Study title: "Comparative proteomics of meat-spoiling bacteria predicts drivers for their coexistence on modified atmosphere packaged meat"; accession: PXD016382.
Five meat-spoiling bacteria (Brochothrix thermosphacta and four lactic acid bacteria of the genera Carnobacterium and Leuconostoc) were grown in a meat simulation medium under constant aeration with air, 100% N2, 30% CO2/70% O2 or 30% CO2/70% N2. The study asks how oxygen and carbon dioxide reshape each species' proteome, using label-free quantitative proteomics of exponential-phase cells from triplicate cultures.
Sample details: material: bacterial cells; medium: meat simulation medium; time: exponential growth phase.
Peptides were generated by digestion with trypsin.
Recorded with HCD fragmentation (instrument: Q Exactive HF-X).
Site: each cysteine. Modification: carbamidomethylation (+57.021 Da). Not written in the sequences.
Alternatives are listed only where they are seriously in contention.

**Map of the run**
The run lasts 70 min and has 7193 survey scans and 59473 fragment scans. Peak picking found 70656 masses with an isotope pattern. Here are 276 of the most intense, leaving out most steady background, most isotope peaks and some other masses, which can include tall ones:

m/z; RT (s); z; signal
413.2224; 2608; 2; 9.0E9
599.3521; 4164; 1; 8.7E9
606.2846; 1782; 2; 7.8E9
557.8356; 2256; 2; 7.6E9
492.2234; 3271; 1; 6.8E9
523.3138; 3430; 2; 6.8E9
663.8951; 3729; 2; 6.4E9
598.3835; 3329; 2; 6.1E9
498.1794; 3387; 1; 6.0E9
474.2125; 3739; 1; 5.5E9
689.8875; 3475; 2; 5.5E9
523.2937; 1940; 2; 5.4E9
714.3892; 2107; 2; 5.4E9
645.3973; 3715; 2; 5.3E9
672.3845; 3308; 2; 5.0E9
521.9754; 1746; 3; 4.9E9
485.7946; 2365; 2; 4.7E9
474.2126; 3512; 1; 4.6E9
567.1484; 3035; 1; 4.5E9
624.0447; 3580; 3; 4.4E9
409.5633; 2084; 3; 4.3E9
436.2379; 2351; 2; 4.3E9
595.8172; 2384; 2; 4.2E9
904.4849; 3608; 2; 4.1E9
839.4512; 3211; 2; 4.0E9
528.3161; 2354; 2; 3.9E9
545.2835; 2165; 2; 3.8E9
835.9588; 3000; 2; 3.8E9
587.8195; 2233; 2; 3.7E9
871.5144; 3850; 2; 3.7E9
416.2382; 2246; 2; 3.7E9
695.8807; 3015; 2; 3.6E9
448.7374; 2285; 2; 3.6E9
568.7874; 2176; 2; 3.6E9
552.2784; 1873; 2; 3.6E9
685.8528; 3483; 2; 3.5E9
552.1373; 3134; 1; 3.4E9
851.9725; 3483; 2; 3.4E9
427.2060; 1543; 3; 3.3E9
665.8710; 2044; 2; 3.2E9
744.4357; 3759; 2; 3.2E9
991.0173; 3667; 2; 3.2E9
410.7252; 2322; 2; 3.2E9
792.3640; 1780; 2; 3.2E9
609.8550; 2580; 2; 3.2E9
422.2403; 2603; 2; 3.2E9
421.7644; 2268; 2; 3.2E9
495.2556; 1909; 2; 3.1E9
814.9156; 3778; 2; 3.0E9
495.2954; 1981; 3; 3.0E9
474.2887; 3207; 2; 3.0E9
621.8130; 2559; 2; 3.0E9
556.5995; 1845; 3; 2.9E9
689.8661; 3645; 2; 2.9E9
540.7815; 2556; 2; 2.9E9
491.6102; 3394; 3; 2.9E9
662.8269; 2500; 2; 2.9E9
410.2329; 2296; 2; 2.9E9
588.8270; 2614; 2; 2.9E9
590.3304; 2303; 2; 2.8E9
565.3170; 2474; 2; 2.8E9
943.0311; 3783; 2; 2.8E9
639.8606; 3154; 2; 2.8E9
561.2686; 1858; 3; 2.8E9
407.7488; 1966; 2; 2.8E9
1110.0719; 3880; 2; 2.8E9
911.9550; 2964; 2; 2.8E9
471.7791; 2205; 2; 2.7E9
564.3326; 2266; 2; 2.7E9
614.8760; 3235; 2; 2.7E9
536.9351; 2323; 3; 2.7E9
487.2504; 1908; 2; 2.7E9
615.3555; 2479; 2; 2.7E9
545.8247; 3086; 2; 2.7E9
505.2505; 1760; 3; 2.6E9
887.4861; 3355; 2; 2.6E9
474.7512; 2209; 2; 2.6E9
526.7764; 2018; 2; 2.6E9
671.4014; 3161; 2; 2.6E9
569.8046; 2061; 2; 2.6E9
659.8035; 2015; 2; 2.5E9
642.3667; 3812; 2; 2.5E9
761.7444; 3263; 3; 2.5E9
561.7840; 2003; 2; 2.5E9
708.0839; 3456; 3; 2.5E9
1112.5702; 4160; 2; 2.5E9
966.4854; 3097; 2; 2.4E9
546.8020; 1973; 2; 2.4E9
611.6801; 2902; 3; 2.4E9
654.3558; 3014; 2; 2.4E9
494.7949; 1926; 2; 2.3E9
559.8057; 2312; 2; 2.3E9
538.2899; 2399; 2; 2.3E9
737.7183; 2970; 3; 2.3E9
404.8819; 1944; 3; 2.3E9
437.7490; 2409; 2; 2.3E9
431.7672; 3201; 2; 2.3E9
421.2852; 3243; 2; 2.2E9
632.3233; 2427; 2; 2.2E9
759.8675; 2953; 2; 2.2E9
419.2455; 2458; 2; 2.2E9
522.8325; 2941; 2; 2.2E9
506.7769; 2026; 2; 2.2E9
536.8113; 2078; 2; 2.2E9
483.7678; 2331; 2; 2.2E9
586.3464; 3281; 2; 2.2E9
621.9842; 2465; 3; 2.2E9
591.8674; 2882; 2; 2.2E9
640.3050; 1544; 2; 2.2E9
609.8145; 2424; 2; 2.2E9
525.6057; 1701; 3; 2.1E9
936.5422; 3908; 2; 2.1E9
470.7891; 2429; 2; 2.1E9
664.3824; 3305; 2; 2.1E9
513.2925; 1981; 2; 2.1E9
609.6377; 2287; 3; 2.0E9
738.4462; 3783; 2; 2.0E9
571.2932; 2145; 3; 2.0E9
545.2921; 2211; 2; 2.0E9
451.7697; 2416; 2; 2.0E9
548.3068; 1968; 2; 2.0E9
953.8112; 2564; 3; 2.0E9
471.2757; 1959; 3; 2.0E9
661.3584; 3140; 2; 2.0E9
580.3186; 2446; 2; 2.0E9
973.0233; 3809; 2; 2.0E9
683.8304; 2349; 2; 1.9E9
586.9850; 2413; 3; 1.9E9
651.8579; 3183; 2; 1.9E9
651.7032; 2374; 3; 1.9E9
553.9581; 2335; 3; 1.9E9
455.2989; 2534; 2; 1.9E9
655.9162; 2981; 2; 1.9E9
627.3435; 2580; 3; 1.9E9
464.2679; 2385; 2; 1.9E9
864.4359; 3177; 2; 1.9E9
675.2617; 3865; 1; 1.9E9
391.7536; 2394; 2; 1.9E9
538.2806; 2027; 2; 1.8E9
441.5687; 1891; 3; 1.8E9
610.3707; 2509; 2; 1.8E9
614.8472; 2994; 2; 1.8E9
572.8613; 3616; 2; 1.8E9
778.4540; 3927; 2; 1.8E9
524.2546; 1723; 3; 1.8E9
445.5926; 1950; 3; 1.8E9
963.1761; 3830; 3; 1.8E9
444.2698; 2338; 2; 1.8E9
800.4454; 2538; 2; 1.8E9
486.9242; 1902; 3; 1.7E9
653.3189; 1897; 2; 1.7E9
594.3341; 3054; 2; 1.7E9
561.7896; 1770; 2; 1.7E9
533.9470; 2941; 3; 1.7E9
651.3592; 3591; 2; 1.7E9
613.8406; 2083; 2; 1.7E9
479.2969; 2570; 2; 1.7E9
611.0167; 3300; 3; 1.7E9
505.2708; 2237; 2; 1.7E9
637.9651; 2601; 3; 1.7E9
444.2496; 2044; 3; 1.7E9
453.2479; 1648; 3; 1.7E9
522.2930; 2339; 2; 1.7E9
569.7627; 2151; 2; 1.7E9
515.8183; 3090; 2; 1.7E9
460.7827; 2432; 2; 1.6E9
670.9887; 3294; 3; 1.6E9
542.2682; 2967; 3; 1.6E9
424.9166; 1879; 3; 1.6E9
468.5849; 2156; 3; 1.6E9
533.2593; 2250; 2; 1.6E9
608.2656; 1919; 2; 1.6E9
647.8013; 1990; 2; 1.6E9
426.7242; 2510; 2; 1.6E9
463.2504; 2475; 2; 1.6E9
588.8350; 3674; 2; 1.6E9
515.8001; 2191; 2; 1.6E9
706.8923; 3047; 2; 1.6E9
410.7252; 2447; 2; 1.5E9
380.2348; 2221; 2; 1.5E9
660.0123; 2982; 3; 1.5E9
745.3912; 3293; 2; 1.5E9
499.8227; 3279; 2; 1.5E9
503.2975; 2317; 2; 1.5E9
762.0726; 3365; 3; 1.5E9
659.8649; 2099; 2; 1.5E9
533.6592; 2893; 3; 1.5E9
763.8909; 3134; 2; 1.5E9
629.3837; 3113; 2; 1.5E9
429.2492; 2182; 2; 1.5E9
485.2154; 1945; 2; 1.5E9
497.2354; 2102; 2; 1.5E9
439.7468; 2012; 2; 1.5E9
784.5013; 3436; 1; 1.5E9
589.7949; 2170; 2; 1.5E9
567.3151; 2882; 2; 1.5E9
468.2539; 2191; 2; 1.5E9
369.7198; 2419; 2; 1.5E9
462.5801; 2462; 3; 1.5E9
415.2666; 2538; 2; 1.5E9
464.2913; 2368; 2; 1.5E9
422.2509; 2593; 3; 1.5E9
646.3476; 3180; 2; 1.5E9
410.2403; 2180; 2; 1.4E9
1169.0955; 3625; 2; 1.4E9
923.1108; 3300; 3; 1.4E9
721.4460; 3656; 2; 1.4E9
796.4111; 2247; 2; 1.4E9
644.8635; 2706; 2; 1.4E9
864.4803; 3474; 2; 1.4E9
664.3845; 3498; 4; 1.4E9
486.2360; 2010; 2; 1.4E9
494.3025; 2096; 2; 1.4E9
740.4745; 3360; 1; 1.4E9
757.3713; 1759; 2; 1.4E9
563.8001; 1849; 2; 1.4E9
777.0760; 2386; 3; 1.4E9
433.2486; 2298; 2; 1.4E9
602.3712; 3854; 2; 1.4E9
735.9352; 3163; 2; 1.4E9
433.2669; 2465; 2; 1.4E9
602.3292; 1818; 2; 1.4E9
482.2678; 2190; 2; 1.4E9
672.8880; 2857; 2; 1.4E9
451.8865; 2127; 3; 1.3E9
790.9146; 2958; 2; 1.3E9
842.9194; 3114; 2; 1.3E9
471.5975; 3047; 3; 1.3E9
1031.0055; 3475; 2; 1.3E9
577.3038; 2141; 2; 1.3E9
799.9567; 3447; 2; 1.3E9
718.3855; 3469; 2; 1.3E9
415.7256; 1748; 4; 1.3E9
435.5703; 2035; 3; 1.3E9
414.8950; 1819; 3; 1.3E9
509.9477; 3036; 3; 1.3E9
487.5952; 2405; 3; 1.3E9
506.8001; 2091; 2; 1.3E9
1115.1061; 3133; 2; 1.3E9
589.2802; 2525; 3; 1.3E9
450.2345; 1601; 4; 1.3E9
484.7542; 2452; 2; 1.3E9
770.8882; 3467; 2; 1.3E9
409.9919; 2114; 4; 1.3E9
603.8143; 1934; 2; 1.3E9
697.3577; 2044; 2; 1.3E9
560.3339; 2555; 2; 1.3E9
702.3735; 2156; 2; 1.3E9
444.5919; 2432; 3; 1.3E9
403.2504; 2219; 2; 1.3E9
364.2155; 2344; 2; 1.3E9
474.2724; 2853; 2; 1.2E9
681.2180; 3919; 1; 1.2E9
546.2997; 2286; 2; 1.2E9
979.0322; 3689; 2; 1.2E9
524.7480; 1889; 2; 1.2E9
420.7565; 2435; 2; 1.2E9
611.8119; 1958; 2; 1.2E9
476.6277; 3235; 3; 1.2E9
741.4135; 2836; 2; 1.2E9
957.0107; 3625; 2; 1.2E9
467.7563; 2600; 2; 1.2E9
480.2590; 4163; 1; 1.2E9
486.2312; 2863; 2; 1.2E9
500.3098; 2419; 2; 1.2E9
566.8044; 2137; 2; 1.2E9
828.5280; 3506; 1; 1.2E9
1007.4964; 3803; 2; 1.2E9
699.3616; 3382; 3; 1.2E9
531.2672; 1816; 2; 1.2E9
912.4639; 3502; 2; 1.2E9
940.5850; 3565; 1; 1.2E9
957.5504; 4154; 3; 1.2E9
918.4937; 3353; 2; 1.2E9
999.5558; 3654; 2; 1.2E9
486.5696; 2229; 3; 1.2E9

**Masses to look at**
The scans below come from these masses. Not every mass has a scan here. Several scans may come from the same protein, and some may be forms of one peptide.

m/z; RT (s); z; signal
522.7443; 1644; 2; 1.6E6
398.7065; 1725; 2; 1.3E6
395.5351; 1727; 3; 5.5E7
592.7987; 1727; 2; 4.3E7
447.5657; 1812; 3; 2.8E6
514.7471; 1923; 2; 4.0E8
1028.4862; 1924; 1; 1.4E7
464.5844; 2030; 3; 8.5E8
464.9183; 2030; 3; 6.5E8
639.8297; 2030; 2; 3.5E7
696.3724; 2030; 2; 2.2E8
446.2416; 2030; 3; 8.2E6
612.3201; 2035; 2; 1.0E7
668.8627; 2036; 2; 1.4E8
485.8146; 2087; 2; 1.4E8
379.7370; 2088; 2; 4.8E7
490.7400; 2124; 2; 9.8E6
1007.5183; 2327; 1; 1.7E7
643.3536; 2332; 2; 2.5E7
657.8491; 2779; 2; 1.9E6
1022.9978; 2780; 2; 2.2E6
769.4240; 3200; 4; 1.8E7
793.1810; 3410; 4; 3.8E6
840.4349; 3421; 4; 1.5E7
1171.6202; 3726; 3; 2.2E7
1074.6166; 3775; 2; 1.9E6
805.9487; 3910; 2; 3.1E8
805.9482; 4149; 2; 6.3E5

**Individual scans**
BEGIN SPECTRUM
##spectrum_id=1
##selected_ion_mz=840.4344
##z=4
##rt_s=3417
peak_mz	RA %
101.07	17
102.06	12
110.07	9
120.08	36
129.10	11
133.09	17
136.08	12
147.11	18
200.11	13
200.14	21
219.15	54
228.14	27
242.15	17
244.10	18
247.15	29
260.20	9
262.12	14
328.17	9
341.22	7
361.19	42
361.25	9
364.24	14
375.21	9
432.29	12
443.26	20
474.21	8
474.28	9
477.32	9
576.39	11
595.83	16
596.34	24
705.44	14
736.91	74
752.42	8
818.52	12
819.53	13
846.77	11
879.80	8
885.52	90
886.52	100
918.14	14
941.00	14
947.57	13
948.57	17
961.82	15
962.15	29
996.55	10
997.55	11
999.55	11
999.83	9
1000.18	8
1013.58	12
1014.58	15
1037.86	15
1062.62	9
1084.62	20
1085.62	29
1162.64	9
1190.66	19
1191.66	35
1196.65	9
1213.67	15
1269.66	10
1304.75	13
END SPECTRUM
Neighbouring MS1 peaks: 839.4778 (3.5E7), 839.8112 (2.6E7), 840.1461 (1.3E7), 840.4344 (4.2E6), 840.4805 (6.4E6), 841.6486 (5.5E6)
Best hit: none found

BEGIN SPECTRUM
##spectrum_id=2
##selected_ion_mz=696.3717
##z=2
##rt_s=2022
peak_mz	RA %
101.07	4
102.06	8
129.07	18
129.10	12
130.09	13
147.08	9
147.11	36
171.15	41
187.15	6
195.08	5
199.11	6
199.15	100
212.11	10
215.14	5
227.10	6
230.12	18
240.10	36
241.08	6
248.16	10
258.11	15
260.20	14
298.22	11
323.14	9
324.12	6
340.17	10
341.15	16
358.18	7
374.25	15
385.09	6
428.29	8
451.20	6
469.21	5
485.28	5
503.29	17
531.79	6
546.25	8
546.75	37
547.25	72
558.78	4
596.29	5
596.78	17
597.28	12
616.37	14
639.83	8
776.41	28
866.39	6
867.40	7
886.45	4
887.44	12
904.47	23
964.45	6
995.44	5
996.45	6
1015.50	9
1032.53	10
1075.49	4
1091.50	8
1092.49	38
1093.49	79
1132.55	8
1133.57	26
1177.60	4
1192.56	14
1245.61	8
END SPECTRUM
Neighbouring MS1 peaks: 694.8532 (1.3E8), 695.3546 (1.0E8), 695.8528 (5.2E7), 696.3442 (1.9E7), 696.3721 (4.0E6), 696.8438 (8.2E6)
Best hit: ITDAYDREPALK
Assignment confidence: strong, 90%
Also possible: -
Marked peaks: 147.11 -> y1 | 260.20 -> y2 | 130.09 -> y1-NH3 | 129.10 -> y1-H2O | 639.83 -> y11^2 | 1132.55 -> b10 | 102.06 -> E immonium | 428.29 -> y4 | 1245.61 -> b11 | 531.79 -> y9^2 | 187.15 -> a2 | 964.45 -> b8 | 215.14 -> b2 | 1177.60 -> y10

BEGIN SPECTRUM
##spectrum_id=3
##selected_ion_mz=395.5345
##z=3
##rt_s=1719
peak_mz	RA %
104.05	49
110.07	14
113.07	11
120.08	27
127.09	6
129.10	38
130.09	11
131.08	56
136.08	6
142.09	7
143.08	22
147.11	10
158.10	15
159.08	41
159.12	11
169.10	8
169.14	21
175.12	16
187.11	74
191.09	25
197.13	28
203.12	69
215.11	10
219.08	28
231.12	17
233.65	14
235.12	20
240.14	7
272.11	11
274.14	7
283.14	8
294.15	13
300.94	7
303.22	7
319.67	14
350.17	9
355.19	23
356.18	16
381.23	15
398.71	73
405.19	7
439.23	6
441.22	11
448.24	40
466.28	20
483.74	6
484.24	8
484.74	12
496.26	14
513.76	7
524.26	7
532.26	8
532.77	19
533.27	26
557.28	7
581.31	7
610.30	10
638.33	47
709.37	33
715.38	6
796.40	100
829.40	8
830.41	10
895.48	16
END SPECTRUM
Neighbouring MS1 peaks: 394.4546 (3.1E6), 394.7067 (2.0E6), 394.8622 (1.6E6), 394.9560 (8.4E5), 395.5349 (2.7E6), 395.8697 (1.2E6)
Best hit: ASMVSAGDYKR
Assignment confidence: very strong, 99%
Also possible: -
Marked peaks: 796.40 -> y7 | 187.11 -> internal-VS | 398.71 -> y7^2 | 203.12 -> internal-MV-CO | 131.08 -> a2 | 104.05 -> M immonium | 638.33 -> y5 | 159.08 -> b2 | 448.24 -> y8^2 | 709.37 -> y6 | 219.08 -> internal-SM | 191.09 -> internal-SM-CO | 355.19 -> y6^2 | 466.28 -> y3 | 231.12 -> internal-MV | 895.48 -> y8 | 175.12 -> y1 | 233.65 -> y3^2 | 319.67 -> y5^2 | 272.11 -> b3-H2O | 159.12 -> internal-VS-CO | 169.10 -> internal-VS-H2O | 303.22 -> y2 | 405.19 -> internal-SMVS | 513.76 -> y9^2 | 557.28 -> y10^2 | 581.31 -> y4 | 136.08 -> Y immonium | 439.23 -> y8-H2O^2

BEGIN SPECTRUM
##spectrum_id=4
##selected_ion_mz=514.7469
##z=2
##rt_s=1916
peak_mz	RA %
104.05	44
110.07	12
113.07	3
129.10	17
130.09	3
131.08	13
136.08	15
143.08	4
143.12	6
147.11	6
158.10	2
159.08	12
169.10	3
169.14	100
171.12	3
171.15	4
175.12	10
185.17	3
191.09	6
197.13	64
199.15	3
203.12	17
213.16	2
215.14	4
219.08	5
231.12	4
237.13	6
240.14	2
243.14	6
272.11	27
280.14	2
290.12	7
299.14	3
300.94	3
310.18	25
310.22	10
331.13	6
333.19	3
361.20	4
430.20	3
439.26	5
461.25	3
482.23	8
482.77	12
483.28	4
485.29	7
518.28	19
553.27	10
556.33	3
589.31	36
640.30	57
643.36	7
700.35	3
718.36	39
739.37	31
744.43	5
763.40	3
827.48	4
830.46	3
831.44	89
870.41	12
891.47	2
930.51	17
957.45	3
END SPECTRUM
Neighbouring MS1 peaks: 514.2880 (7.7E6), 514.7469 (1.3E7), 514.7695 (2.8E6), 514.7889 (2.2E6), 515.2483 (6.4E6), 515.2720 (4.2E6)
Compared with scan 3, this peptide measures about 156.10 Da lighter. Recurring here: that scan's b2. Shifted by that mass: that scan's y2 to 147.11 (y1 here), y3 to 310.18 (y2 here), y5 to 482.23 (y4 here), y6 to 553.27 (y5 here), y7 to 640.30 (y6 here).
Best hit: ASMVSAGDYK
Assignment confidence: very strong, 99%
Also possible: -
Marked peaks: 640.30 -> y6 | 104.05 -> M immonium | 739.37 -> y7 | 272.11 -> b3-H2O | 310.18 -> y2 | 129.10 -> y1-H2O | 136.08 -> Y immonium | 131.08 -> a2 | 159.08 -> b2 | 870.41 -> y8 | 553.27 -> y5 | 482.23 -> y4 | 290.12 -> b3 | 147.11 -> y1 | 331.13 -> internal-SAGD | 957.45 -> y9 | 130.09 -> y1-NH3

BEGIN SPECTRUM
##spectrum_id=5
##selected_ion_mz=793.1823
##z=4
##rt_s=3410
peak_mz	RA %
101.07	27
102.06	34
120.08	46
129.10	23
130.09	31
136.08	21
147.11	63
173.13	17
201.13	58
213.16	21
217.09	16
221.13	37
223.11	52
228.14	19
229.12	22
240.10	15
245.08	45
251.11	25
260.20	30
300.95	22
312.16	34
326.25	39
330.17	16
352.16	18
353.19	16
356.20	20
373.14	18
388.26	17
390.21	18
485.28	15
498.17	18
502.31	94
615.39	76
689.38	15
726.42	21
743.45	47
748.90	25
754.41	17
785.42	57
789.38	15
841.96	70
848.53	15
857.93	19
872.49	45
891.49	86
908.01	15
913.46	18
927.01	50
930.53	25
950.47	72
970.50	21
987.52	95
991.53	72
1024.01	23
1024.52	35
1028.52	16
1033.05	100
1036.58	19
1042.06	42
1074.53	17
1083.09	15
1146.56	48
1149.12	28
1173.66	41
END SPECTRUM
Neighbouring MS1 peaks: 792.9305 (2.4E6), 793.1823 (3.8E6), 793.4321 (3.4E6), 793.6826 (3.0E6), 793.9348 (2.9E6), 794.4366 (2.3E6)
Best hit: SYTIVGSRPTEHLQLVAETVDEQINQIK at M+1
Assignment confidence: very strong, 99%
Also possible: -
Marked peaks: 1033.05 -> b19-H2O^2 | 987.52 -> y8 | 502.31 -> y4 | 891.49 -> b16^2 | 615.39 -> y5 | 991.53 -> b18^2 | 841.96 -> b15^2 | 147.11 -> y1 | 201.13 -> internal-TV | 785.42 -> b14^2 | 223.11 -> a2 | 927.01 -> b17^2 | 743.45 -> y6 | 872.49 -> y7 | 245.08 -> internal-DE | 1042.06 -> b19^2 | 102.06 -> E immonium | 312.16 -> internal-ETV-H2O | 130.09 -> y1-NH3 | 260.20 -> y2 | 1149.12 -> b21^2 | 101.07 -> Q immonium | 251.11 -> b2 | 129.10 -> y1-H2O | 726.42 -> y6-NH3 | 970.50 -> b26^3 | 213.16 -> internal-IV | 136.08 -> Y immonium | 356.20 -> internal-QIN | 228.14 -> internal-IN | 352.16 -> b3 | 373.14 -> internal-DEQ | 173.13 -> internal-TV-CO | 388.26 -> y3 | 217.09 -> internal-DE-CO | 330.17 -> internal-ETV | 485.28 -> y4-NH3 | 1083.09 -> b20-NH3^2

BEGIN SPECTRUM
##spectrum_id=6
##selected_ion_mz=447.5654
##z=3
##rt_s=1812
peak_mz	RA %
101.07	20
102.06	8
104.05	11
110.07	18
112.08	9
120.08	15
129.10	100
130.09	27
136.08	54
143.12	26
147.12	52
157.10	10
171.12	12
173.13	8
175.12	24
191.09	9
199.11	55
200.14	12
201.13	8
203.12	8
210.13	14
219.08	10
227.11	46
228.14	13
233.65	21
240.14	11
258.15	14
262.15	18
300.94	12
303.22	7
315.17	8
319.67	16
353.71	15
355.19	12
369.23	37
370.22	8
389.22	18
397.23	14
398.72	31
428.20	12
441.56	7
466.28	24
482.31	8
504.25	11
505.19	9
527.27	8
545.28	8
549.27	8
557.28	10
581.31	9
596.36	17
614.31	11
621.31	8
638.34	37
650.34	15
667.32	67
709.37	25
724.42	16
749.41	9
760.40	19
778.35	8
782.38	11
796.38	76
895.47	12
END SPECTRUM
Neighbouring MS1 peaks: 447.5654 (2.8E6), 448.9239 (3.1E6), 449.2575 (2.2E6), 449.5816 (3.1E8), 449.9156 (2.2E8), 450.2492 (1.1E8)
Relative to scan 3, this peptide measures about 156.09 Da heavier. The peaks in common include scan 3's y3^2, y4, y5, y5^2, y6, y6^2, y8 and y10^2. Moved by the same mass: scan 3's b2 to 315.17 (b3 here).
Best hit: (fo)-KASMVSAGDYKR
Assignment confidence: weak, 60%
Also possible: -
Marked peaks: 129.10 -> a1 | 136.08 -> Y immonium | 638.34 -> y5 | 709.37 -> y6 | 175.12 -> y1 | 466.28 -> y3 | 233.65 -> y3^2 | 319.67 -> y5^2 | 210.13 -> b2-H2O | 258.15 -> internal-VSA | 228.14 -> b2 | 355.19 -> y6^2 | 428.20 -> b4-H2O | 895.47 -> y8 | 200.14 -> a2 | 104.05 -> M immonium | 240.14 -> internal-VSA-H2O | 614.31 -> b6-H2O | 157.10 -> b1 | 557.28 -> y10^2 | 219.08 -> internal-SM | 191.09 -> internal-SM-CO | 581.31 -> y4 | 545.28 -> b5 | 527.27 -> b5-H2O | 621.31 -> y5-NH3 | 315.17 -> b3 | 441.56 -> p-H2O^3 | 303.22 -> y2

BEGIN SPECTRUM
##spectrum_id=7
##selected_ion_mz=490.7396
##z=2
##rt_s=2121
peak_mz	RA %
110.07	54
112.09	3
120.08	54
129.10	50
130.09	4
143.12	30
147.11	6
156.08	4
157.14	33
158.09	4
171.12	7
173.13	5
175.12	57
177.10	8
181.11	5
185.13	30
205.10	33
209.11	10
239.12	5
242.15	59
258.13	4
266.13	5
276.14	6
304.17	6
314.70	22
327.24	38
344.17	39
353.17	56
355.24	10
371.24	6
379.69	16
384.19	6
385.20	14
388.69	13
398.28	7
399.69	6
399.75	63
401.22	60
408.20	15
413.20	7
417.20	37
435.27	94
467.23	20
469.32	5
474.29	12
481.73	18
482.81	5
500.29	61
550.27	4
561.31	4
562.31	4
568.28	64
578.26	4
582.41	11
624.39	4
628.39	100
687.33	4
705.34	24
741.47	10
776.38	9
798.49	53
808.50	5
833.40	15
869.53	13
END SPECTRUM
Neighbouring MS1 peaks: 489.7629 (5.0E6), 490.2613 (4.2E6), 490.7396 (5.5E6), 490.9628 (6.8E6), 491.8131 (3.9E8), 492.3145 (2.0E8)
Best hit: FGAHTYER
Assignment confidence: very strong, 99%
Also possible: -
Marked peaks: 568.28 -> y4 | 175.12 -> y1 | 353.17 -> y5^2 | 120.08 -> F immonium | 110.07 -> H immonium | 344.17 -> y5-H2O^2 | 417.20 -> y7^2 | 205.10 -> b2 | 705.34 -> y5 | 467.23 -> y3 | 481.73 -> p-H2O^2 | 379.69 -> y6-H2O^2 | 408.20 -> y7-H2O^2 | 833.40 -> y7 | 385.20 -> a4 | 388.69 -> y6^2 | 776.38 -> y6 | 177.10 -> a2 | 413.20 -> b4 | 276.14 -> b3 | 304.17 -> y2 | 266.13 -> internal-GAH | 158.09 -> y1-NH3 | 258.13 -> b3-H2O | 687.33 -> y5-H2O | 550.27 -> y4-H2O | 112.09 -> R-NH3 immonium

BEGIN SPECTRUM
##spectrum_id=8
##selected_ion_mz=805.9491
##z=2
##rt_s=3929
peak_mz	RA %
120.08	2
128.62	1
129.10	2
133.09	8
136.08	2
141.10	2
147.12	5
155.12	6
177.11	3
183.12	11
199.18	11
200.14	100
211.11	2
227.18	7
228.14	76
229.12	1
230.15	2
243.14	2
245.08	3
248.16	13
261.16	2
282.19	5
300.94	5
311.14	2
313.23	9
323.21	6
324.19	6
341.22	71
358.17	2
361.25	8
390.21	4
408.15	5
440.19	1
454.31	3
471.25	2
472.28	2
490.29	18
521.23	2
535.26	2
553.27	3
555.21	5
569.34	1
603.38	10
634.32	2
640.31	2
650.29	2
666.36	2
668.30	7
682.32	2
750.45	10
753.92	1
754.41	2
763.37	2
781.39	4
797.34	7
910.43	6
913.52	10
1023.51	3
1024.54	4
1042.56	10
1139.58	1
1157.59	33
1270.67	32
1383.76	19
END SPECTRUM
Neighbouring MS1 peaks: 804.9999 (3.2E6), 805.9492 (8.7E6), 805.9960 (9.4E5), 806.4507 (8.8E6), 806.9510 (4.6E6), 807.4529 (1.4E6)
Best hit: NLLLDEYFIEITK
Assignment confidence: very strong, 99%
Also possible: -
Marked peaks: 200.14 -> a2 | 228.14 -> b2 | 341.22 -> b3 | 1157.59 -> y9 | 1270.67 -> y10 | 1383.76 -> y11 | 490.29 -> y4 | 248.16 -> y2 | 199.18 -> internal-LL-CO | 913.52 -> y7 | 750.45 -> y6 | 603.38 -> y5 | 1042.56 -> y8 | 313.23 -> a3 | 361.25 -> y3 | 227.18 -> internal-LL | 324.19 -> b3-NH3 | 323.21 -> b3-H2O | 555.21 -> internal-DEYF | 408.15 -> internal-DEY | 147.12 -> y1 | 1024.54 -> y8-H2O | 390.21 -> internal-FIE | 553.27 -> internal-EYFI | 454.31 -> b4 | 245.08 -> internal-DE | 472.28 -> y4-H2O | 129.10 -> y1-H2O | 120.08 -> F immonium | 358.17 -> internal-LDE | 243.14 -> internal-IE | 471.25 -> internal-LLDE | 521.23 -> internal-LDEY | 136.08 -> Y immonium | 211.11 -> b2-NH3 | 230.15 -> y2-H2O | 261.16 -> internal-FI | 311.14 -> internal-YF | 440.19 -> internal-EYF | 1139.58 -> y9-H2O | 569.34 -> b5 | 229.12 -> internal-LD

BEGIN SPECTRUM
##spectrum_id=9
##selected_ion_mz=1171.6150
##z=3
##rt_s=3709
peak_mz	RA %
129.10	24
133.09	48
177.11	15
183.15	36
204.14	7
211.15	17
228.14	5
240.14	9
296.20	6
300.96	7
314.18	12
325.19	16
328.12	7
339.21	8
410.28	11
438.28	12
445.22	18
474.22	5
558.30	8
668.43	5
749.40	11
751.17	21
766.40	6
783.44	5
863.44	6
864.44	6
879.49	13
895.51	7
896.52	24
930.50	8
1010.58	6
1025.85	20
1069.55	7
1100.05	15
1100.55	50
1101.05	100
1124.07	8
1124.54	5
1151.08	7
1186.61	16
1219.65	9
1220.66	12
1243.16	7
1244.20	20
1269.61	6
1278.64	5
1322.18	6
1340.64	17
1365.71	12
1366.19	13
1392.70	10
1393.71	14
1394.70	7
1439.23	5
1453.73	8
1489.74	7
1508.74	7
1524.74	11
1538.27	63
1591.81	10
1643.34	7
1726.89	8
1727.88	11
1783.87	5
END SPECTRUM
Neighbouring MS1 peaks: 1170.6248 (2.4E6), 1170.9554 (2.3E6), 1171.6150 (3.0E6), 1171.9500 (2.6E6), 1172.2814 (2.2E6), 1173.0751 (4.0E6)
Best hit: AGVPIPTFSSAIAYYDSYRSENLPANLIQAQR
Assignment confidence: strong, 90%
Also possible: -
Marked peaks: 1538.27 -> y27^2 | 896.52 -> y8-NH3 | 1186.61 -> y20^2 | 325.19 -> b4 | 1365.71 -> y24^2 | 438.28 -> b5 | 410.28 -> a5 | 930.50 -> y16^2 | 1489.74 -> y26^2 | 1643.34 -> y29^2 | 1243.16 -> y21^2 | 1151.08 -> y19^2 | 1069.55 -> y18^2 | 1010.58 -> y9 | 1322.18 -> y23^2 | 228.14 -> b3 | 783.44 -> b8 | 1439.23 -> y25^2 | 1278.64 -> y22^2

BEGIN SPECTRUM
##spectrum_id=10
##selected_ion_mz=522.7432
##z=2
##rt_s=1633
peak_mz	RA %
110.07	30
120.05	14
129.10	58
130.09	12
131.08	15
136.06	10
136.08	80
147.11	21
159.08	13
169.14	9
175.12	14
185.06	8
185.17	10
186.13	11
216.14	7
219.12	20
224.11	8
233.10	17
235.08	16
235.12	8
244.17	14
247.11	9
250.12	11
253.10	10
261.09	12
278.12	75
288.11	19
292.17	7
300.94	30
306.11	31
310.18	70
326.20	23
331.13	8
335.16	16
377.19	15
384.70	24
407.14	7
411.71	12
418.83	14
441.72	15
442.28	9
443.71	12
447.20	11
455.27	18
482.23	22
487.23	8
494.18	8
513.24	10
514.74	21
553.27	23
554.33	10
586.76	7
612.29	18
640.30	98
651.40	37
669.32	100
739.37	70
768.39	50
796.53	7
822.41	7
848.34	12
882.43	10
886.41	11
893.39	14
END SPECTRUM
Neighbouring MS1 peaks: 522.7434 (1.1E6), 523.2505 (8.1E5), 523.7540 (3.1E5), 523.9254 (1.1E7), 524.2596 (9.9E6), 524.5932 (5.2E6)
Against scan 4, the neutral mass is about 15.99 Da heavier. Shared peaks include scan 4's b2, y1, y2, y4, y5, y6 and y7. Shifted by that mass: scan 4's b3 to 306.11, y8 to 886.41.
Best hit: ASM(ox)VSAGDYK
Assignment confidence: very strong, 99%
Also possible: -
Marked peaks: 640.30 -> y6 | 136.08 -> Y immonium | 278.12 -> a3 | 739.37 -> y7 | 310.18 -> y2 | 129.10 -> y1-H2O | 306.11 -> b3 | 553.27 -> y5 | 482.23 -> y4 | 147.11 -> y1 | 219.12 -> internal-M(ox)V-CO | 288.11 -> b3-H2O | 235.08 -> internal-SM(ox) | 131.08 -> a2 | 159.08 -> b2 | 411.71 -> y8-CH4SO^2 | 443.71 -> y8^2 | 130.09 -> y1-NH3 | 886.41 -> y8 | 247.11 -> internal-M(ox)V | 331.13 -> internal-SAGD | 487.23 -> y9^2 | 292.17 -> y2-H2O | 822.41 -> y8-CH4SO

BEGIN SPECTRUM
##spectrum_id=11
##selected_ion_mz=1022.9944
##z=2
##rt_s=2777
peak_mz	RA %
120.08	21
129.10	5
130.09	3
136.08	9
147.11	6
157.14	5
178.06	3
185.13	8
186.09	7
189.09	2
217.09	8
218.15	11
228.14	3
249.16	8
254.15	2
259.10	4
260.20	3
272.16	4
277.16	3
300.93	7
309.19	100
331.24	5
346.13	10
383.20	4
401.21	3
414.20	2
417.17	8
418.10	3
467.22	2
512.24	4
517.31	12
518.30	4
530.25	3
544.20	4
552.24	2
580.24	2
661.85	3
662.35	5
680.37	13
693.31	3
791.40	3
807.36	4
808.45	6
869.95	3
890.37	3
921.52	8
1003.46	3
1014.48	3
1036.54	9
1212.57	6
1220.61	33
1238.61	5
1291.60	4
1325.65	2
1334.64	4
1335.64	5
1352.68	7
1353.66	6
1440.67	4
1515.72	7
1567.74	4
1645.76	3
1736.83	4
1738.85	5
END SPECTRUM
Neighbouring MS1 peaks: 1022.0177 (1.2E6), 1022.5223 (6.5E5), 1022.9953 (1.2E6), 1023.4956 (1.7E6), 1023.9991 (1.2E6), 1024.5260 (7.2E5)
Best hit: IASEEYNW(ox)DLQYGEIAK
Assignment confidence: strong, 90%
Also possible: -
Marked peaks: 1220.61 -> y10-H2O | 680.37 -> y6 | 517.31 -> y5 | 218.15 -> y2 | 346.13 -> internal-SEE | 136.08 -> Y immonium | 1036.54 -> y9 | 185.13 -> b2 | 417.17 -> internal-ASEE | 921.52 -> y8 | 1352.68 -> y11 | 1515.72 -> y12 | 147.11 -> y1 | 808.45 -> y7 | 1238.61 -> y10 | 1335.64 -> y11-NH3 | 129.10 -> y1-H2O | 157.14 -> a2 | 331.24 -> y3 | 662.35 -> y6-H2O | 807.36 -> b7 | 1334.64 -> y11-H2O | 383.20 -> b4-H2O | 272.16 -> b3 | 512.24 -> b5-H2O | 530.25 -> b5 | 401.21 -> b4 | 791.40 -> y7-NH3 | 1014.48 -> p-NH3^2 | 693.31 -> b6 | 130.09 -> y1-NH3 | 254.15 -> b3-H2O

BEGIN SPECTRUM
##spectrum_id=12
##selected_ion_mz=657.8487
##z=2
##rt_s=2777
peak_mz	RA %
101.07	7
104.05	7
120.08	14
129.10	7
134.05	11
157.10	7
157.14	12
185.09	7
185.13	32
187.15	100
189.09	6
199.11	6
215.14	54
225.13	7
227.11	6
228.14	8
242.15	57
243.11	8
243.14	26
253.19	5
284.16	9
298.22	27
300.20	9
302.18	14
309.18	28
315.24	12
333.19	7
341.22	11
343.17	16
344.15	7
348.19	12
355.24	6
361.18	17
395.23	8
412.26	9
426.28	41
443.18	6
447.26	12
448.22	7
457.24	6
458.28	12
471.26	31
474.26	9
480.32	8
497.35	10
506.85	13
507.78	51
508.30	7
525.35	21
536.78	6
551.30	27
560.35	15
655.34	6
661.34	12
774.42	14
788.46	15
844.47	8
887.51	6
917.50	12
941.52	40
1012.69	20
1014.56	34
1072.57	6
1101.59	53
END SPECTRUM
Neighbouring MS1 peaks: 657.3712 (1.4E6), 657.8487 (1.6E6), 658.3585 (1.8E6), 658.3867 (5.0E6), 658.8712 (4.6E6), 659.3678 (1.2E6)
Best hit: ELMPGESLPSVR
Assignment confidence: moderate, 75%
Also possible: -
Marked peaks: 215.14 -> a2 | 941.52 -> y9 | 471.26 -> y9^2 | 243.14 -> b2 | 458.28 -> y4 | 844.47 -> y8 | 104.05 -> M immonium | 225.13 -> b2-H2O | 536.78 -> y10^2
Probable co-eluting peptide: TISPEEVIVSGGK/2 at m/z 658.37, with 302.18 -> b3 | 348.19 -> y4 | 447.26 -> y5 | 560.35 -> y6 | 788.46 -> y8 | 917.50 -> y9 | 1014.56 -> y10 | 1101.59 -> y11

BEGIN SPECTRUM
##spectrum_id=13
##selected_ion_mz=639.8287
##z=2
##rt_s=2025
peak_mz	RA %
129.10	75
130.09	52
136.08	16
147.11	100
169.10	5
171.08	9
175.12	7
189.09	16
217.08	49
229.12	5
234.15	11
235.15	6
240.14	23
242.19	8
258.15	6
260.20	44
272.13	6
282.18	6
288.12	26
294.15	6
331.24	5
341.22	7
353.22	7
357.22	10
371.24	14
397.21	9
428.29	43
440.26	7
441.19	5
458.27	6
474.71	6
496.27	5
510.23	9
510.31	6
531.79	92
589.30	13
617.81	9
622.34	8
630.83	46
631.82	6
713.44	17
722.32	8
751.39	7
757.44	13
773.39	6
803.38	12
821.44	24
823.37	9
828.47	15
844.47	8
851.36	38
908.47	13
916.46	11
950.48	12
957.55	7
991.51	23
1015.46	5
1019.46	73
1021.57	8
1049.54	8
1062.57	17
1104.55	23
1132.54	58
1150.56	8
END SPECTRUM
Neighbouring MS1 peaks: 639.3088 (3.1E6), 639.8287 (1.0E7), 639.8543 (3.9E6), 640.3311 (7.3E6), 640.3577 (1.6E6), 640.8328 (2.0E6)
Compared with scan 2, the neutral mass is about 113.09 Da lighter. The two peak together, so the shorter may have broken off the longer in the ion source. The peaks in common include that scan's y1, y2, y4 and y9^2. Moved by the same mass: scan 2's b8 to 851.36 (b7 here), b10 to 1019.46 (b9 here), b11 to 1132.54 (b10 here).
Best hit: TDAYDREPALK
Assignment confidence: very strong, 99%
Also possible: -
Marked peaks: 147.11 -> y1 | 531.79 -> y9^2 | 129.10 -> y1-H2O | 1019.46 -> b9 | 1132.54 -> b10 | 130.09 -> y1-NH3 | 217.08 -> b2 | 630.83 -> p-H2O^2 | 260.20 -> y2 | 428.29 -> y4 | 851.36 -> b7 | 288.12 -> b3 | 1104.55 -> a10 | 1062.57 -> y9 | 713.44 -> y6 | 136.08 -> Y immonium | 189.09 -> a2 | 828.47 -> y7 | 589.30 -> y10^2 | 357.22 -> y6^2 | 510.23 -> b9^2 | 823.37 -> a7 | 242.19 -> y2-H2O | 722.32 -> b6 | 282.18 -> internal-PAL | 474.71 -> b8^2 | 169.10 -> internal-PA | 496.27 -> y8^2 | 331.24 -> y3

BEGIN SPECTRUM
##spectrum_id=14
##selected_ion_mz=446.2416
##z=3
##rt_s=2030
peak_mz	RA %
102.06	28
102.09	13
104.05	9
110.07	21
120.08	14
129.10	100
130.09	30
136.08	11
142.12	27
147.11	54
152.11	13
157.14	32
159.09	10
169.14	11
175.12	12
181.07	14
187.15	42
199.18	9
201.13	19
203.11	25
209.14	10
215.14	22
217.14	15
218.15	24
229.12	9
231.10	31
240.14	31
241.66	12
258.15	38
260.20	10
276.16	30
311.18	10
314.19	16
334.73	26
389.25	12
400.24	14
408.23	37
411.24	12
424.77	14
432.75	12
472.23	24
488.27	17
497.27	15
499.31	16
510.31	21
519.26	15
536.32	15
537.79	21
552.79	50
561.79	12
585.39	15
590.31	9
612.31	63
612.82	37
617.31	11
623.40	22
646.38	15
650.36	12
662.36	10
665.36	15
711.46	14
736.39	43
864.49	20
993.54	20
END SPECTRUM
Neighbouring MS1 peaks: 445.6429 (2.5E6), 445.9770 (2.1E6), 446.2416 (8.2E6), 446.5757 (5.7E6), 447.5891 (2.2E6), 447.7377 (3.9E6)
Best hit: LTEEKAEFIEK
Assignment confidence: strong, 90%
Also possible: -
Marked peaks: 129.10 -> y1-H2O | 147.11 -> y1 | 552.79 -> y9-H2O^2 | 187.15 -> a2 | 258.15 -> y2-H2O | 276.16 -> y2 | 130.09 -> y1-NH3 | 102.06 -> E immonium | 215.14 -> b2 | 993.54 -> y8 | 864.49 -> y7 | 488.27 -> y8-H2O^2 | 665.36 -> y5 | 497.27 -> y8^2 | 536.32 -> y4 | 120.08 -> F immonium | 561.79 -> y9^2 | 389.25 -> y3 | 432.75 -> y7^2

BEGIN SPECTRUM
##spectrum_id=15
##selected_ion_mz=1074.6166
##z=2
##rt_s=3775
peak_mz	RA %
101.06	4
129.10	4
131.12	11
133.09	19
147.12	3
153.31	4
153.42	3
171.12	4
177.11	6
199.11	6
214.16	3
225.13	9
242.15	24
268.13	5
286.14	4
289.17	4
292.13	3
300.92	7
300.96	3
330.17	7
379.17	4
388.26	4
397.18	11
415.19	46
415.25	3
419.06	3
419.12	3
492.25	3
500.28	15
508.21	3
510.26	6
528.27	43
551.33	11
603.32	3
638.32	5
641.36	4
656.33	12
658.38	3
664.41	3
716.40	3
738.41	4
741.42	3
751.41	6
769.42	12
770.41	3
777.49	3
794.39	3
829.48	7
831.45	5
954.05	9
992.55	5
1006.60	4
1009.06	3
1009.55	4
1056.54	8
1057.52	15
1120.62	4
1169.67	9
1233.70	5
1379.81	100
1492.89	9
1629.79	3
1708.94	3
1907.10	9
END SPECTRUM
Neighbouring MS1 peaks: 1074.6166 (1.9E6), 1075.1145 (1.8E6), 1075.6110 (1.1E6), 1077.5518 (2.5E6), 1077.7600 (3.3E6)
Best hit: IQPTSEIPIYTQLIYQIK
Assignment confidence: very strong, 99%
Also possible: -
Marked peaks: 1379.81 -> y11 | 415.19 -> internal-PTSE | 528.27 -> internal-PTSEI | 242.15 -> b2 | 656.33 -> b6 | 769.42 -> b7 | 551.33 -> y4 | 954.05 -> y16^2 | 225.13 -> b2-NH3 | 1169.67 -> y9 | 1492.89 -> y12 | 1907.10 -> y16 | 330.17 -> internal-SEI | 199.11 -> internal-PT | 510.26 -> b5-NH3 | 751.41 -> b7-H2O | 638.32 -> b6-H2O | 268.13 -> internal-PTS-H2O | 1006.60 -> y8 | 286.14 -> internal-PTS | 388.26 -> y3 | 129.10 -> y1-H2O | 1009.55 -> y17-NH3^2 | 171.12 -> internal-PT-CO | 603.32 -> internal-PIYTQ | 716.40 -> internal-PIYTQL | 292.13 -> internal-YQ | 1009.06 -> y17-H2O^2 | 147.12 -> y1 | 741.42 -> a7 | 664.41 -> y5 | 777.49 -> y6 | 214.16 -> a2 | 1708.94 -> y14

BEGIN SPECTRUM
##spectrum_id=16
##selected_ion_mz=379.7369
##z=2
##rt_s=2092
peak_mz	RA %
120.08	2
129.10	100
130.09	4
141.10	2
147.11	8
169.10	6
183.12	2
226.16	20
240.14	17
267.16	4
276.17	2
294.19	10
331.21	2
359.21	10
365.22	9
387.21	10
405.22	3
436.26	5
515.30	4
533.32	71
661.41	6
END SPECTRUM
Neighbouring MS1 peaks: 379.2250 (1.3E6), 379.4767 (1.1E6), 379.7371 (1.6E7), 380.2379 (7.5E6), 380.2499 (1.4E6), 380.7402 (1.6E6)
Best hit: PKPAAFK
Assignment confidence: very strong, 99%
Also possible: -
Marked peaks: 129.10 -> y1-H2O | 533.32 -> y5 | 226.16 -> b2 | 240.14 -> internal-PAA | 387.21 -> internal-PAAF | 294.19 -> y2 | 365.22 -> y3 | 147.11 -> y1 | 169.10 -> internal-PA | 661.41 -> y6 | 436.26 -> y4 | 130.09 -> y1-NH3 | 267.16 -> y5^2 | 331.21 -> y6^2 | 276.17 -> y2-H2O | 141.10 -> internal-PA-CO | 120.08 -> F immonium

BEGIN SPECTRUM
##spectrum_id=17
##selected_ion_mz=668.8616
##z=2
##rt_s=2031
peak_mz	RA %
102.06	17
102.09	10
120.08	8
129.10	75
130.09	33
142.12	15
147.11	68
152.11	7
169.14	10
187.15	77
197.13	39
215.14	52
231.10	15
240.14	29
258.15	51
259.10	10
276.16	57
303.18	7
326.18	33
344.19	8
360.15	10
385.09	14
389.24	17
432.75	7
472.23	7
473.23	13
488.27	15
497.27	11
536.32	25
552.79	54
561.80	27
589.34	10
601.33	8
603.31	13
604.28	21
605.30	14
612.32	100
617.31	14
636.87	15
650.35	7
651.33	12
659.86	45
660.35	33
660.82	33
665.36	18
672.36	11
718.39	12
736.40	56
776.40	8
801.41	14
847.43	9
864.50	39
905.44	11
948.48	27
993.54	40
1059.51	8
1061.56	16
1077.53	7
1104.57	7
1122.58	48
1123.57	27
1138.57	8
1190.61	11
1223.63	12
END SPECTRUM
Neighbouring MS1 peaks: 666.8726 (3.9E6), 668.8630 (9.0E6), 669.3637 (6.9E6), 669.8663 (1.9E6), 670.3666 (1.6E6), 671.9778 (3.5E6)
The same neutral mass as scan 14, in a different charge state and at about the same time. Recurring here: scan 14's y3, y4, y5, y7, y7^2, y8, y8^2 and y9^2.
Best hit: LTEEKAEFIEK
Assignment confidence: very strong, 99%
Also possible: -
Marked peaks: 612.32 -> y10^2 | 187.15 -> a2 | 129.10 -> y1-H2O | 147.11 -> y1 | 276.16 -> y2 | 736.40 -> y6 | 552.79 -> y9-H2O^2 | 215.14 -> b2 | 258.15 -> y2-H2O | 1122.58 -> y9 | 659.86 -> p-H2O^2 | 993.54 -> y8 | 864.50 -> y7 | 197.13 -> b2-H2O | 660.35 -> p-NH3^2 | 130.09 -> y1-NH3 | 326.18 -> b3-H2O | 561.80 -> y9^2 | 948.48 -> b8 | 536.32 -> y4 | 665.36 -> y5 | 102.06 -> E immonium | 389.24 -> y3 | 1061.56 -> b9 | 231.10 -> internal-TE | 488.27 -> y8-H2O^2 | 801.41 -> b7 | 473.23 -> b4 | 603.31 -> y10-H2O^2 | 718.39 -> y6-H2O | 1223.63 -> y10 | 1190.61 -> b10 | 497.27 -> y8^2 | 672.36 -> b6 | 259.10 -> internal-EE | 360.15 -> internal-TEE | 120.08 -> F immonium | 344.19 -> b3 | 601.33 -> b5 | 432.75 -> y7^2 | 1104.57 -> y9-H2O

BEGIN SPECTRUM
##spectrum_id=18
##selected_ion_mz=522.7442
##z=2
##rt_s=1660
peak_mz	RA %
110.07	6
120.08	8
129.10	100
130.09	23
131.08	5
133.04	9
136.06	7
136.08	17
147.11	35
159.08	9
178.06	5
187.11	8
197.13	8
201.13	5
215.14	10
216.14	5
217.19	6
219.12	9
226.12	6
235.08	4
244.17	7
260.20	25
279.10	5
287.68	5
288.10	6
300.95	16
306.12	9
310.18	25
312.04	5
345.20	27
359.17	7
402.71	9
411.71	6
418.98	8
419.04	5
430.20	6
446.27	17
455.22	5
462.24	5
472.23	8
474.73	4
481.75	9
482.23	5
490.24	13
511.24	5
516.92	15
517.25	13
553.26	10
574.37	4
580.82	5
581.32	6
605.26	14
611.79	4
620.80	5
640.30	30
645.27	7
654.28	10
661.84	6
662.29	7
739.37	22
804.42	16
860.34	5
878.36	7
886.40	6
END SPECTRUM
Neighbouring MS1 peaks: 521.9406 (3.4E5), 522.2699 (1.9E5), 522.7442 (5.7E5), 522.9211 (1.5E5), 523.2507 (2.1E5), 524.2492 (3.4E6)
The same precursor as scan 10 and at about the same time. The peaks in common include scan 10's b3, y1, y2, y4, y5, y6, y7 and y8.
Best hit: ASM(ox)VSAGDYK
Assignment confidence: very strong, 99%
Also possible: -
Marked peaks: 129.10 -> y1-H2O | 147.11 -> y1 | 640.30 -> y6 | 310.18 -> y2 | 130.09 -> y1-NH3 | 739.37 -> y7 | 136.08 -> Y immonium | 553.26 -> y5 | 159.08 -> b2 | 306.12 -> b3 | 288.10 -> b3-H2O | 886.40 -> y8 | 482.23 -> y4 | 131.08 -> a2

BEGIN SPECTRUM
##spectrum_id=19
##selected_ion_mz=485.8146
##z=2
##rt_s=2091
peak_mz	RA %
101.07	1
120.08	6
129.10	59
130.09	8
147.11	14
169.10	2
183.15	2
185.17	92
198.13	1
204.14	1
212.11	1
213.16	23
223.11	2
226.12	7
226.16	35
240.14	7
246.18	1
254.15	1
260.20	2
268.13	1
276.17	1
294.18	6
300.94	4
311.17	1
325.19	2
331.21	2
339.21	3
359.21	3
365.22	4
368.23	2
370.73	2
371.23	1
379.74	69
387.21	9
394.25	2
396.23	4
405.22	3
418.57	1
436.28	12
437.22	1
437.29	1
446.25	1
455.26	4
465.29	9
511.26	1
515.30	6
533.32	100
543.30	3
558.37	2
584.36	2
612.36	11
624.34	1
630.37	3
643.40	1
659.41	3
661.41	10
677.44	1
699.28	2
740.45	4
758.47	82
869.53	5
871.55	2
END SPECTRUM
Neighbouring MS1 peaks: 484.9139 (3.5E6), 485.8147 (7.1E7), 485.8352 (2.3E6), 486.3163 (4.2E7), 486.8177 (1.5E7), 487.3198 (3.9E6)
Compared with scan 16, the neutral mass is about 212.16 Da heavier. The two peak together, so the shorter may have broken off the longer in the ion source. The peaks in common include scan 16's y1, y2, y3, y5, y6 and y6^2.
Best hit: VLPKPAAFK
Assignment confidence: very strong, 99%
Also possible: -
Marked peaks: 533.32 -> y5 | 185.17 -> a2 | 758.47 -> y7 | 379.74 -> y7^2 | 129.10 -> y1-H2O | 226.16 -> internal-PK | 213.16 -> b2 | 147.11 -> y1 | 436.28 -> y8^2 | 612.36 -> internal-PKPAAF | 661.41 -> y6 | 387.21 -> internal-PAAF | 465.29 -> internal-PKPAA | 130.09 -> y1-NH3 | 240.14 -> internal-PAA | 294.18 -> y2 | 120.08 -> F immonium | 365.22 -> y3 | 169.10 -> internal-PA | 331.21 -> y6^2 | 368.23 -> internal-KPAA | 871.55 -> y8 | 394.25 -> internal-PKPA | 371.23 -> y7-NH3^2 | 276.17 -> y2-H2O | 677.44 -> b7

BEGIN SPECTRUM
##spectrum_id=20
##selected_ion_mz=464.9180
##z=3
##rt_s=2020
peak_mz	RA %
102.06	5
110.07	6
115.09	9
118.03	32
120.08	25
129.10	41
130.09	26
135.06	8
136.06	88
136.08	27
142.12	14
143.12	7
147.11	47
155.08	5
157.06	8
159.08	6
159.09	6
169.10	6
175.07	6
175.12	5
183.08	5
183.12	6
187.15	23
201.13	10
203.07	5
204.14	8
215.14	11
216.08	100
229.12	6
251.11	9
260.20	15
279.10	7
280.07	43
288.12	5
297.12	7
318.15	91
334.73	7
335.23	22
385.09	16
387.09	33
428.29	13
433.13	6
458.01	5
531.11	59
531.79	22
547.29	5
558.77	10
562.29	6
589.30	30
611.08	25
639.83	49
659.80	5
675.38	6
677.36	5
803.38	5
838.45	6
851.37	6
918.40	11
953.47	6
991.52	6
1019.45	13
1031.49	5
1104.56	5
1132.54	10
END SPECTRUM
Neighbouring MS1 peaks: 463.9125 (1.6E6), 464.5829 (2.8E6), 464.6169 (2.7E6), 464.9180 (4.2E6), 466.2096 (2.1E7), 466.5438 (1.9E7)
Best hit: ITDAYDREPALK at M+1
Assignment confidence: very strong, 99%
Also possible: -
Marked peaks: 639.83 -> y11^2 | 147.11 -> y1 | 129.10 -> y1-H2O | 589.30 -> y10^2 | 136.08 -> Y immonium | 130.09 -> y1-NH3 | 187.15 -> a2 | 531.79 -> y9^2 | 260.20 -> y2 | 428.29 -> y4 | 215.14 -> b2 | 1132.54 -> b10 | 102.06 -> E immonium | 288.12 -> internal-TDA

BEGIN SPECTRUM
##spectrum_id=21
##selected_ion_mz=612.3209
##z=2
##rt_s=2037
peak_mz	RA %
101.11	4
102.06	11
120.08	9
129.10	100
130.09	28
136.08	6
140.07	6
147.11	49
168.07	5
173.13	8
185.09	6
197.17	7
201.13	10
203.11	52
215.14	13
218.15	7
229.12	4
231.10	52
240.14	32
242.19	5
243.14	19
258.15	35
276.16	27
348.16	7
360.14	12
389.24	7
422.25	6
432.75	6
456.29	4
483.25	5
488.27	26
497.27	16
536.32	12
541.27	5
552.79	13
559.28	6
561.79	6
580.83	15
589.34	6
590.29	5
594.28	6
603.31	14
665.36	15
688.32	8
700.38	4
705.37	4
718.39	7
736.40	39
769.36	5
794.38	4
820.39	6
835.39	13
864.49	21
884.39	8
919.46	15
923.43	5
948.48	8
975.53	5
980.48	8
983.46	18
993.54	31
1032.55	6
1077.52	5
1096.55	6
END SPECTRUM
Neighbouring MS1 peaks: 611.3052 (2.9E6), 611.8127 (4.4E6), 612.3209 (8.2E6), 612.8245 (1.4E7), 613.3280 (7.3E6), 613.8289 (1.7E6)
Relative to scan 14, this peptide measures about 113.08 Da lighter. The peaks in common include scan 14's y3, y4, y5, y7, y7^2, y8, y8^2 and y9^2.
Best hit: TEEKAEFIEK
Assignment confidence: very strong, 99%
Also possible: -
Marked peaks: 129.10 -> y1-H2O | 231.10 -> b2 | 203.11 -> a2 | 147.11 -> y1 | 736.40 -> y6 | 258.15 -> y2-H2O | 993.54 -> y8 | 130.09 -> y1-NH3 | 276.16 -> y2 | 488.27 -> y8-H2O^2 | 864.49 -> y7 | 243.14 -> internal-IE | 497.27 -> y8^2 | 665.36 -> y5 | 603.31 -> p-H2O^2 | 835.39 -> b7 | 215.14 -> internal-IE-CO | 552.79 -> y9-H2O^2 | 536.32 -> y4 | 360.14 -> b3 | 102.06 -> E immonium | 120.08 -> F immonium | 948.48 -> b8 | 688.32 -> b6 | 389.24 -> y3 | 718.39 -> y6-H2O | 348.16 -> internal-AEF | 559.28 -> b5 | 432.75 -> y7^2 | 561.79 -> y9^2 | 975.53 -> y8-H2O | 541.27 -> b5-H2O | 1077.52 -> b9 | 101.11 -> K immonium

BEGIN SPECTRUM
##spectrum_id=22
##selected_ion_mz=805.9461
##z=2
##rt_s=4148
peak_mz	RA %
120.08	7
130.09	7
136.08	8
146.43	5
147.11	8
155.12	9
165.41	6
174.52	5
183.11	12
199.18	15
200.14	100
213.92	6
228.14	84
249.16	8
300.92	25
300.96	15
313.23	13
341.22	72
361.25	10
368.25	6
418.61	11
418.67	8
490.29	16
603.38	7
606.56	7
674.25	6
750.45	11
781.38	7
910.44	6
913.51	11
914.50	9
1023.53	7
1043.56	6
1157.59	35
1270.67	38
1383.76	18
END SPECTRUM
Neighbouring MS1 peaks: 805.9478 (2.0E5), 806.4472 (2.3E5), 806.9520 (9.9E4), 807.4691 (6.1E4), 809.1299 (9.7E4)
Same precursor as scan 8, but 4 min later. Shared peaks include that scan's y3, y4, y5, y6, y7, y9, y10 and y11.
Best hit: NLLLDEYFIEITK
Assignment confidence: very strong, 99%
Also possible: -
Marked peaks: 200.14 -> a2 | 228.14 -> b2 | 341.22 -> b3 | 1270.67 -> y10 | 1157.59 -> y9 | 1383.76 -> y11 | 490.29 -> y4 | 313.23 -> a3 | 913.51 -> y7 | 750.45 -> y6 | 361.25 -> y3 | 136.08 -> Y immonium | 147.11 -> y1 | 603.38 -> y5 | 120.08 -> F immonium | 130.09 -> y1-NH3

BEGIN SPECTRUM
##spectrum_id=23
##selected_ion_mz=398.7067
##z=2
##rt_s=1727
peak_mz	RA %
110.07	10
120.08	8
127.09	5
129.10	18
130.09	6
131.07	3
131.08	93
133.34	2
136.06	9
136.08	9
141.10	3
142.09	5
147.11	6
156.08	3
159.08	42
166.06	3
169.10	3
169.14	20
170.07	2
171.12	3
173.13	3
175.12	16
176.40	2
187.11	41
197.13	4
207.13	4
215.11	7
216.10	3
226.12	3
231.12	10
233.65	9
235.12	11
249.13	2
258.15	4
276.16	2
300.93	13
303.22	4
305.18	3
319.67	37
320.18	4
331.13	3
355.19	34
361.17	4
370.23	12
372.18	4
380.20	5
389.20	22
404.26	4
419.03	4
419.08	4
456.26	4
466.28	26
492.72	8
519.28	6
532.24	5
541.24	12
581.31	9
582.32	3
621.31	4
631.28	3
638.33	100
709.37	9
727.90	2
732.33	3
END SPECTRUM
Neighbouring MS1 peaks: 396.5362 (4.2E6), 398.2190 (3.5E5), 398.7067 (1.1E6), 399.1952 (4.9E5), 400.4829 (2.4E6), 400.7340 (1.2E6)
Against scan 3, the neutral mass is about 388.18 Da lighter. The two peak together, so the shorter may have broken off the longer in the ion source. Shared peaks include that scan's y1, y2, y3, y4, y5, y5^2, y6 and y6^2.
Best hit: SAGDYKR
Assignment confidence: very strong, 99%
Also possible: -
Marked peaks: 638.33 -> y5 | 131.08 -> a2 | 159.08 -> b2 | 319.67 -> y5^2 | 355.19 -> y6^2 | 466.28 -> y3 | 175.12 -> y1 | 709.37 -> y6 | 136.08 -> Y immonium | 581.31 -> y4 | 621.31 -> y5-NH3 | 303.22 -> y2 | 331.13 -> b4 | 216.10 -> b3

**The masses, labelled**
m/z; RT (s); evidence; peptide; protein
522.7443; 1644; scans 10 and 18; ASM(ox)VSAGDYK; rpmI
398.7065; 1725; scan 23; SAGDYKR; rpmI
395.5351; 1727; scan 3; ASMVSAGDYKR; rpmI
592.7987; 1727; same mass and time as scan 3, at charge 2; ASMVSAGDYKR; rpmI
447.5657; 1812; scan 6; (fo)-KASMVSAGDYKR (uncertain); rpmI, if the peptide is right
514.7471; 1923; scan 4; ASMVSAGDYK; rpmI
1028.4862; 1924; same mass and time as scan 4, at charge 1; ASMVSAGDYK; rpmI
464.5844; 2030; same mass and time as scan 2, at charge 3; ITDAYDREPALK; 6-phosphogluconate dehydrogenase, decarboxylating (A0A2R8A235)
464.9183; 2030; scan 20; ITDAYDREPALK at M+1; 6-phosphogluconate dehydrogenase, decarboxylating (A0A2R8A235)
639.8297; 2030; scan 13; TDAYDREPALK; 6-phosphogluconate dehydrogenase, decarboxylating (A0A2R8A235)
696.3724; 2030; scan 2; ITDAYDREPALK; 6-phosphogluconate dehydrogenase, decarboxylating (A0A2R8A235)
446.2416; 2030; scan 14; LTEEKAEFIEK; 6-phosphogluconate dehydrogenase, decarboxylating (A0A2R8A235)
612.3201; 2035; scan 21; TEEKAEFIEK; 6-phosphogluconate dehydrogenase, decarboxylating (A0A2R8A235)
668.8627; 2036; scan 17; LTEEKAEFIEK; 6-phosphogluconate dehydrogenase, decarboxylating (A0A2R8A235)
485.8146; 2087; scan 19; VLPKPAAFK; 6-phosphogluconate dehydrogenase, decarboxylating (A0A2R8A235)
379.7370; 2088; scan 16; PKPAAFK; 6-phosphogluconate dehydrogenase, decarboxylating (A0A2R8A235)
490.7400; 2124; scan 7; FGAHTYER; 6-phosphogluconate dehydrogenase, decarboxylating (A0A2R8A235)
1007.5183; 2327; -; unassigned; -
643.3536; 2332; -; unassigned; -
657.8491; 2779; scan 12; ELMPGESLPSVR (uncertain); GntR family transcriptional regulator (A0AAW8R860), if the peptide is right
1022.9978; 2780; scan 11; IASEEYNW(ox)DLQYGEIAK; 6-phosphogluconate dehydrogenase, decarboxylating (A0A2R8A235)
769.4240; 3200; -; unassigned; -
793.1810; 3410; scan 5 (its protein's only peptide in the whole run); SYTIVGSRPTEHLQLVAETVDEQINQIK at M+1; zapA (rests on one peptide)
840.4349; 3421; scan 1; unassigned; -
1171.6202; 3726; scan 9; AGVPIPTFSSAIAYYDSYRSENLPANLIQAQR; 6-phosphogluconate dehydrogenase, decarboxylating (A0A2R8A235)
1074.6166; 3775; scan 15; IQPTSEIPIYTQLIYQIK; GntR family transcriptional regulator (A0AAW8R860)
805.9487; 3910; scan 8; NLLLDEYFIEITK; 6-phosphogluconate dehydrogenase, decarboxylating (A0A2R8A235)
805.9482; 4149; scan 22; NLLLDEYFIEITK; 6-phosphogluconate dehydrogenase, decarboxylating (A0A2R8A235)

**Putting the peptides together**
- Scans 2, 7, 8, 9, 11, 13, 14, 16, 17, 19, 20, 21 and 22: 10 peptides of 6-phosphogluconate dehydrogenase, decarboxylating (CKN69_12565, A0A2R8A235). These scans cover residues 304-323, 345-361, 377-401, 417-448 and 451-458 of its 475 residues.
- Scans 3, 4, 10, 18 and 23: 3 peptides of Large ribosomal subunit protein bL35 (rpmI, A0A2R7ZZ79). These scans cover residues 47-57 of its 66 residues. Scan 6 may belong here too.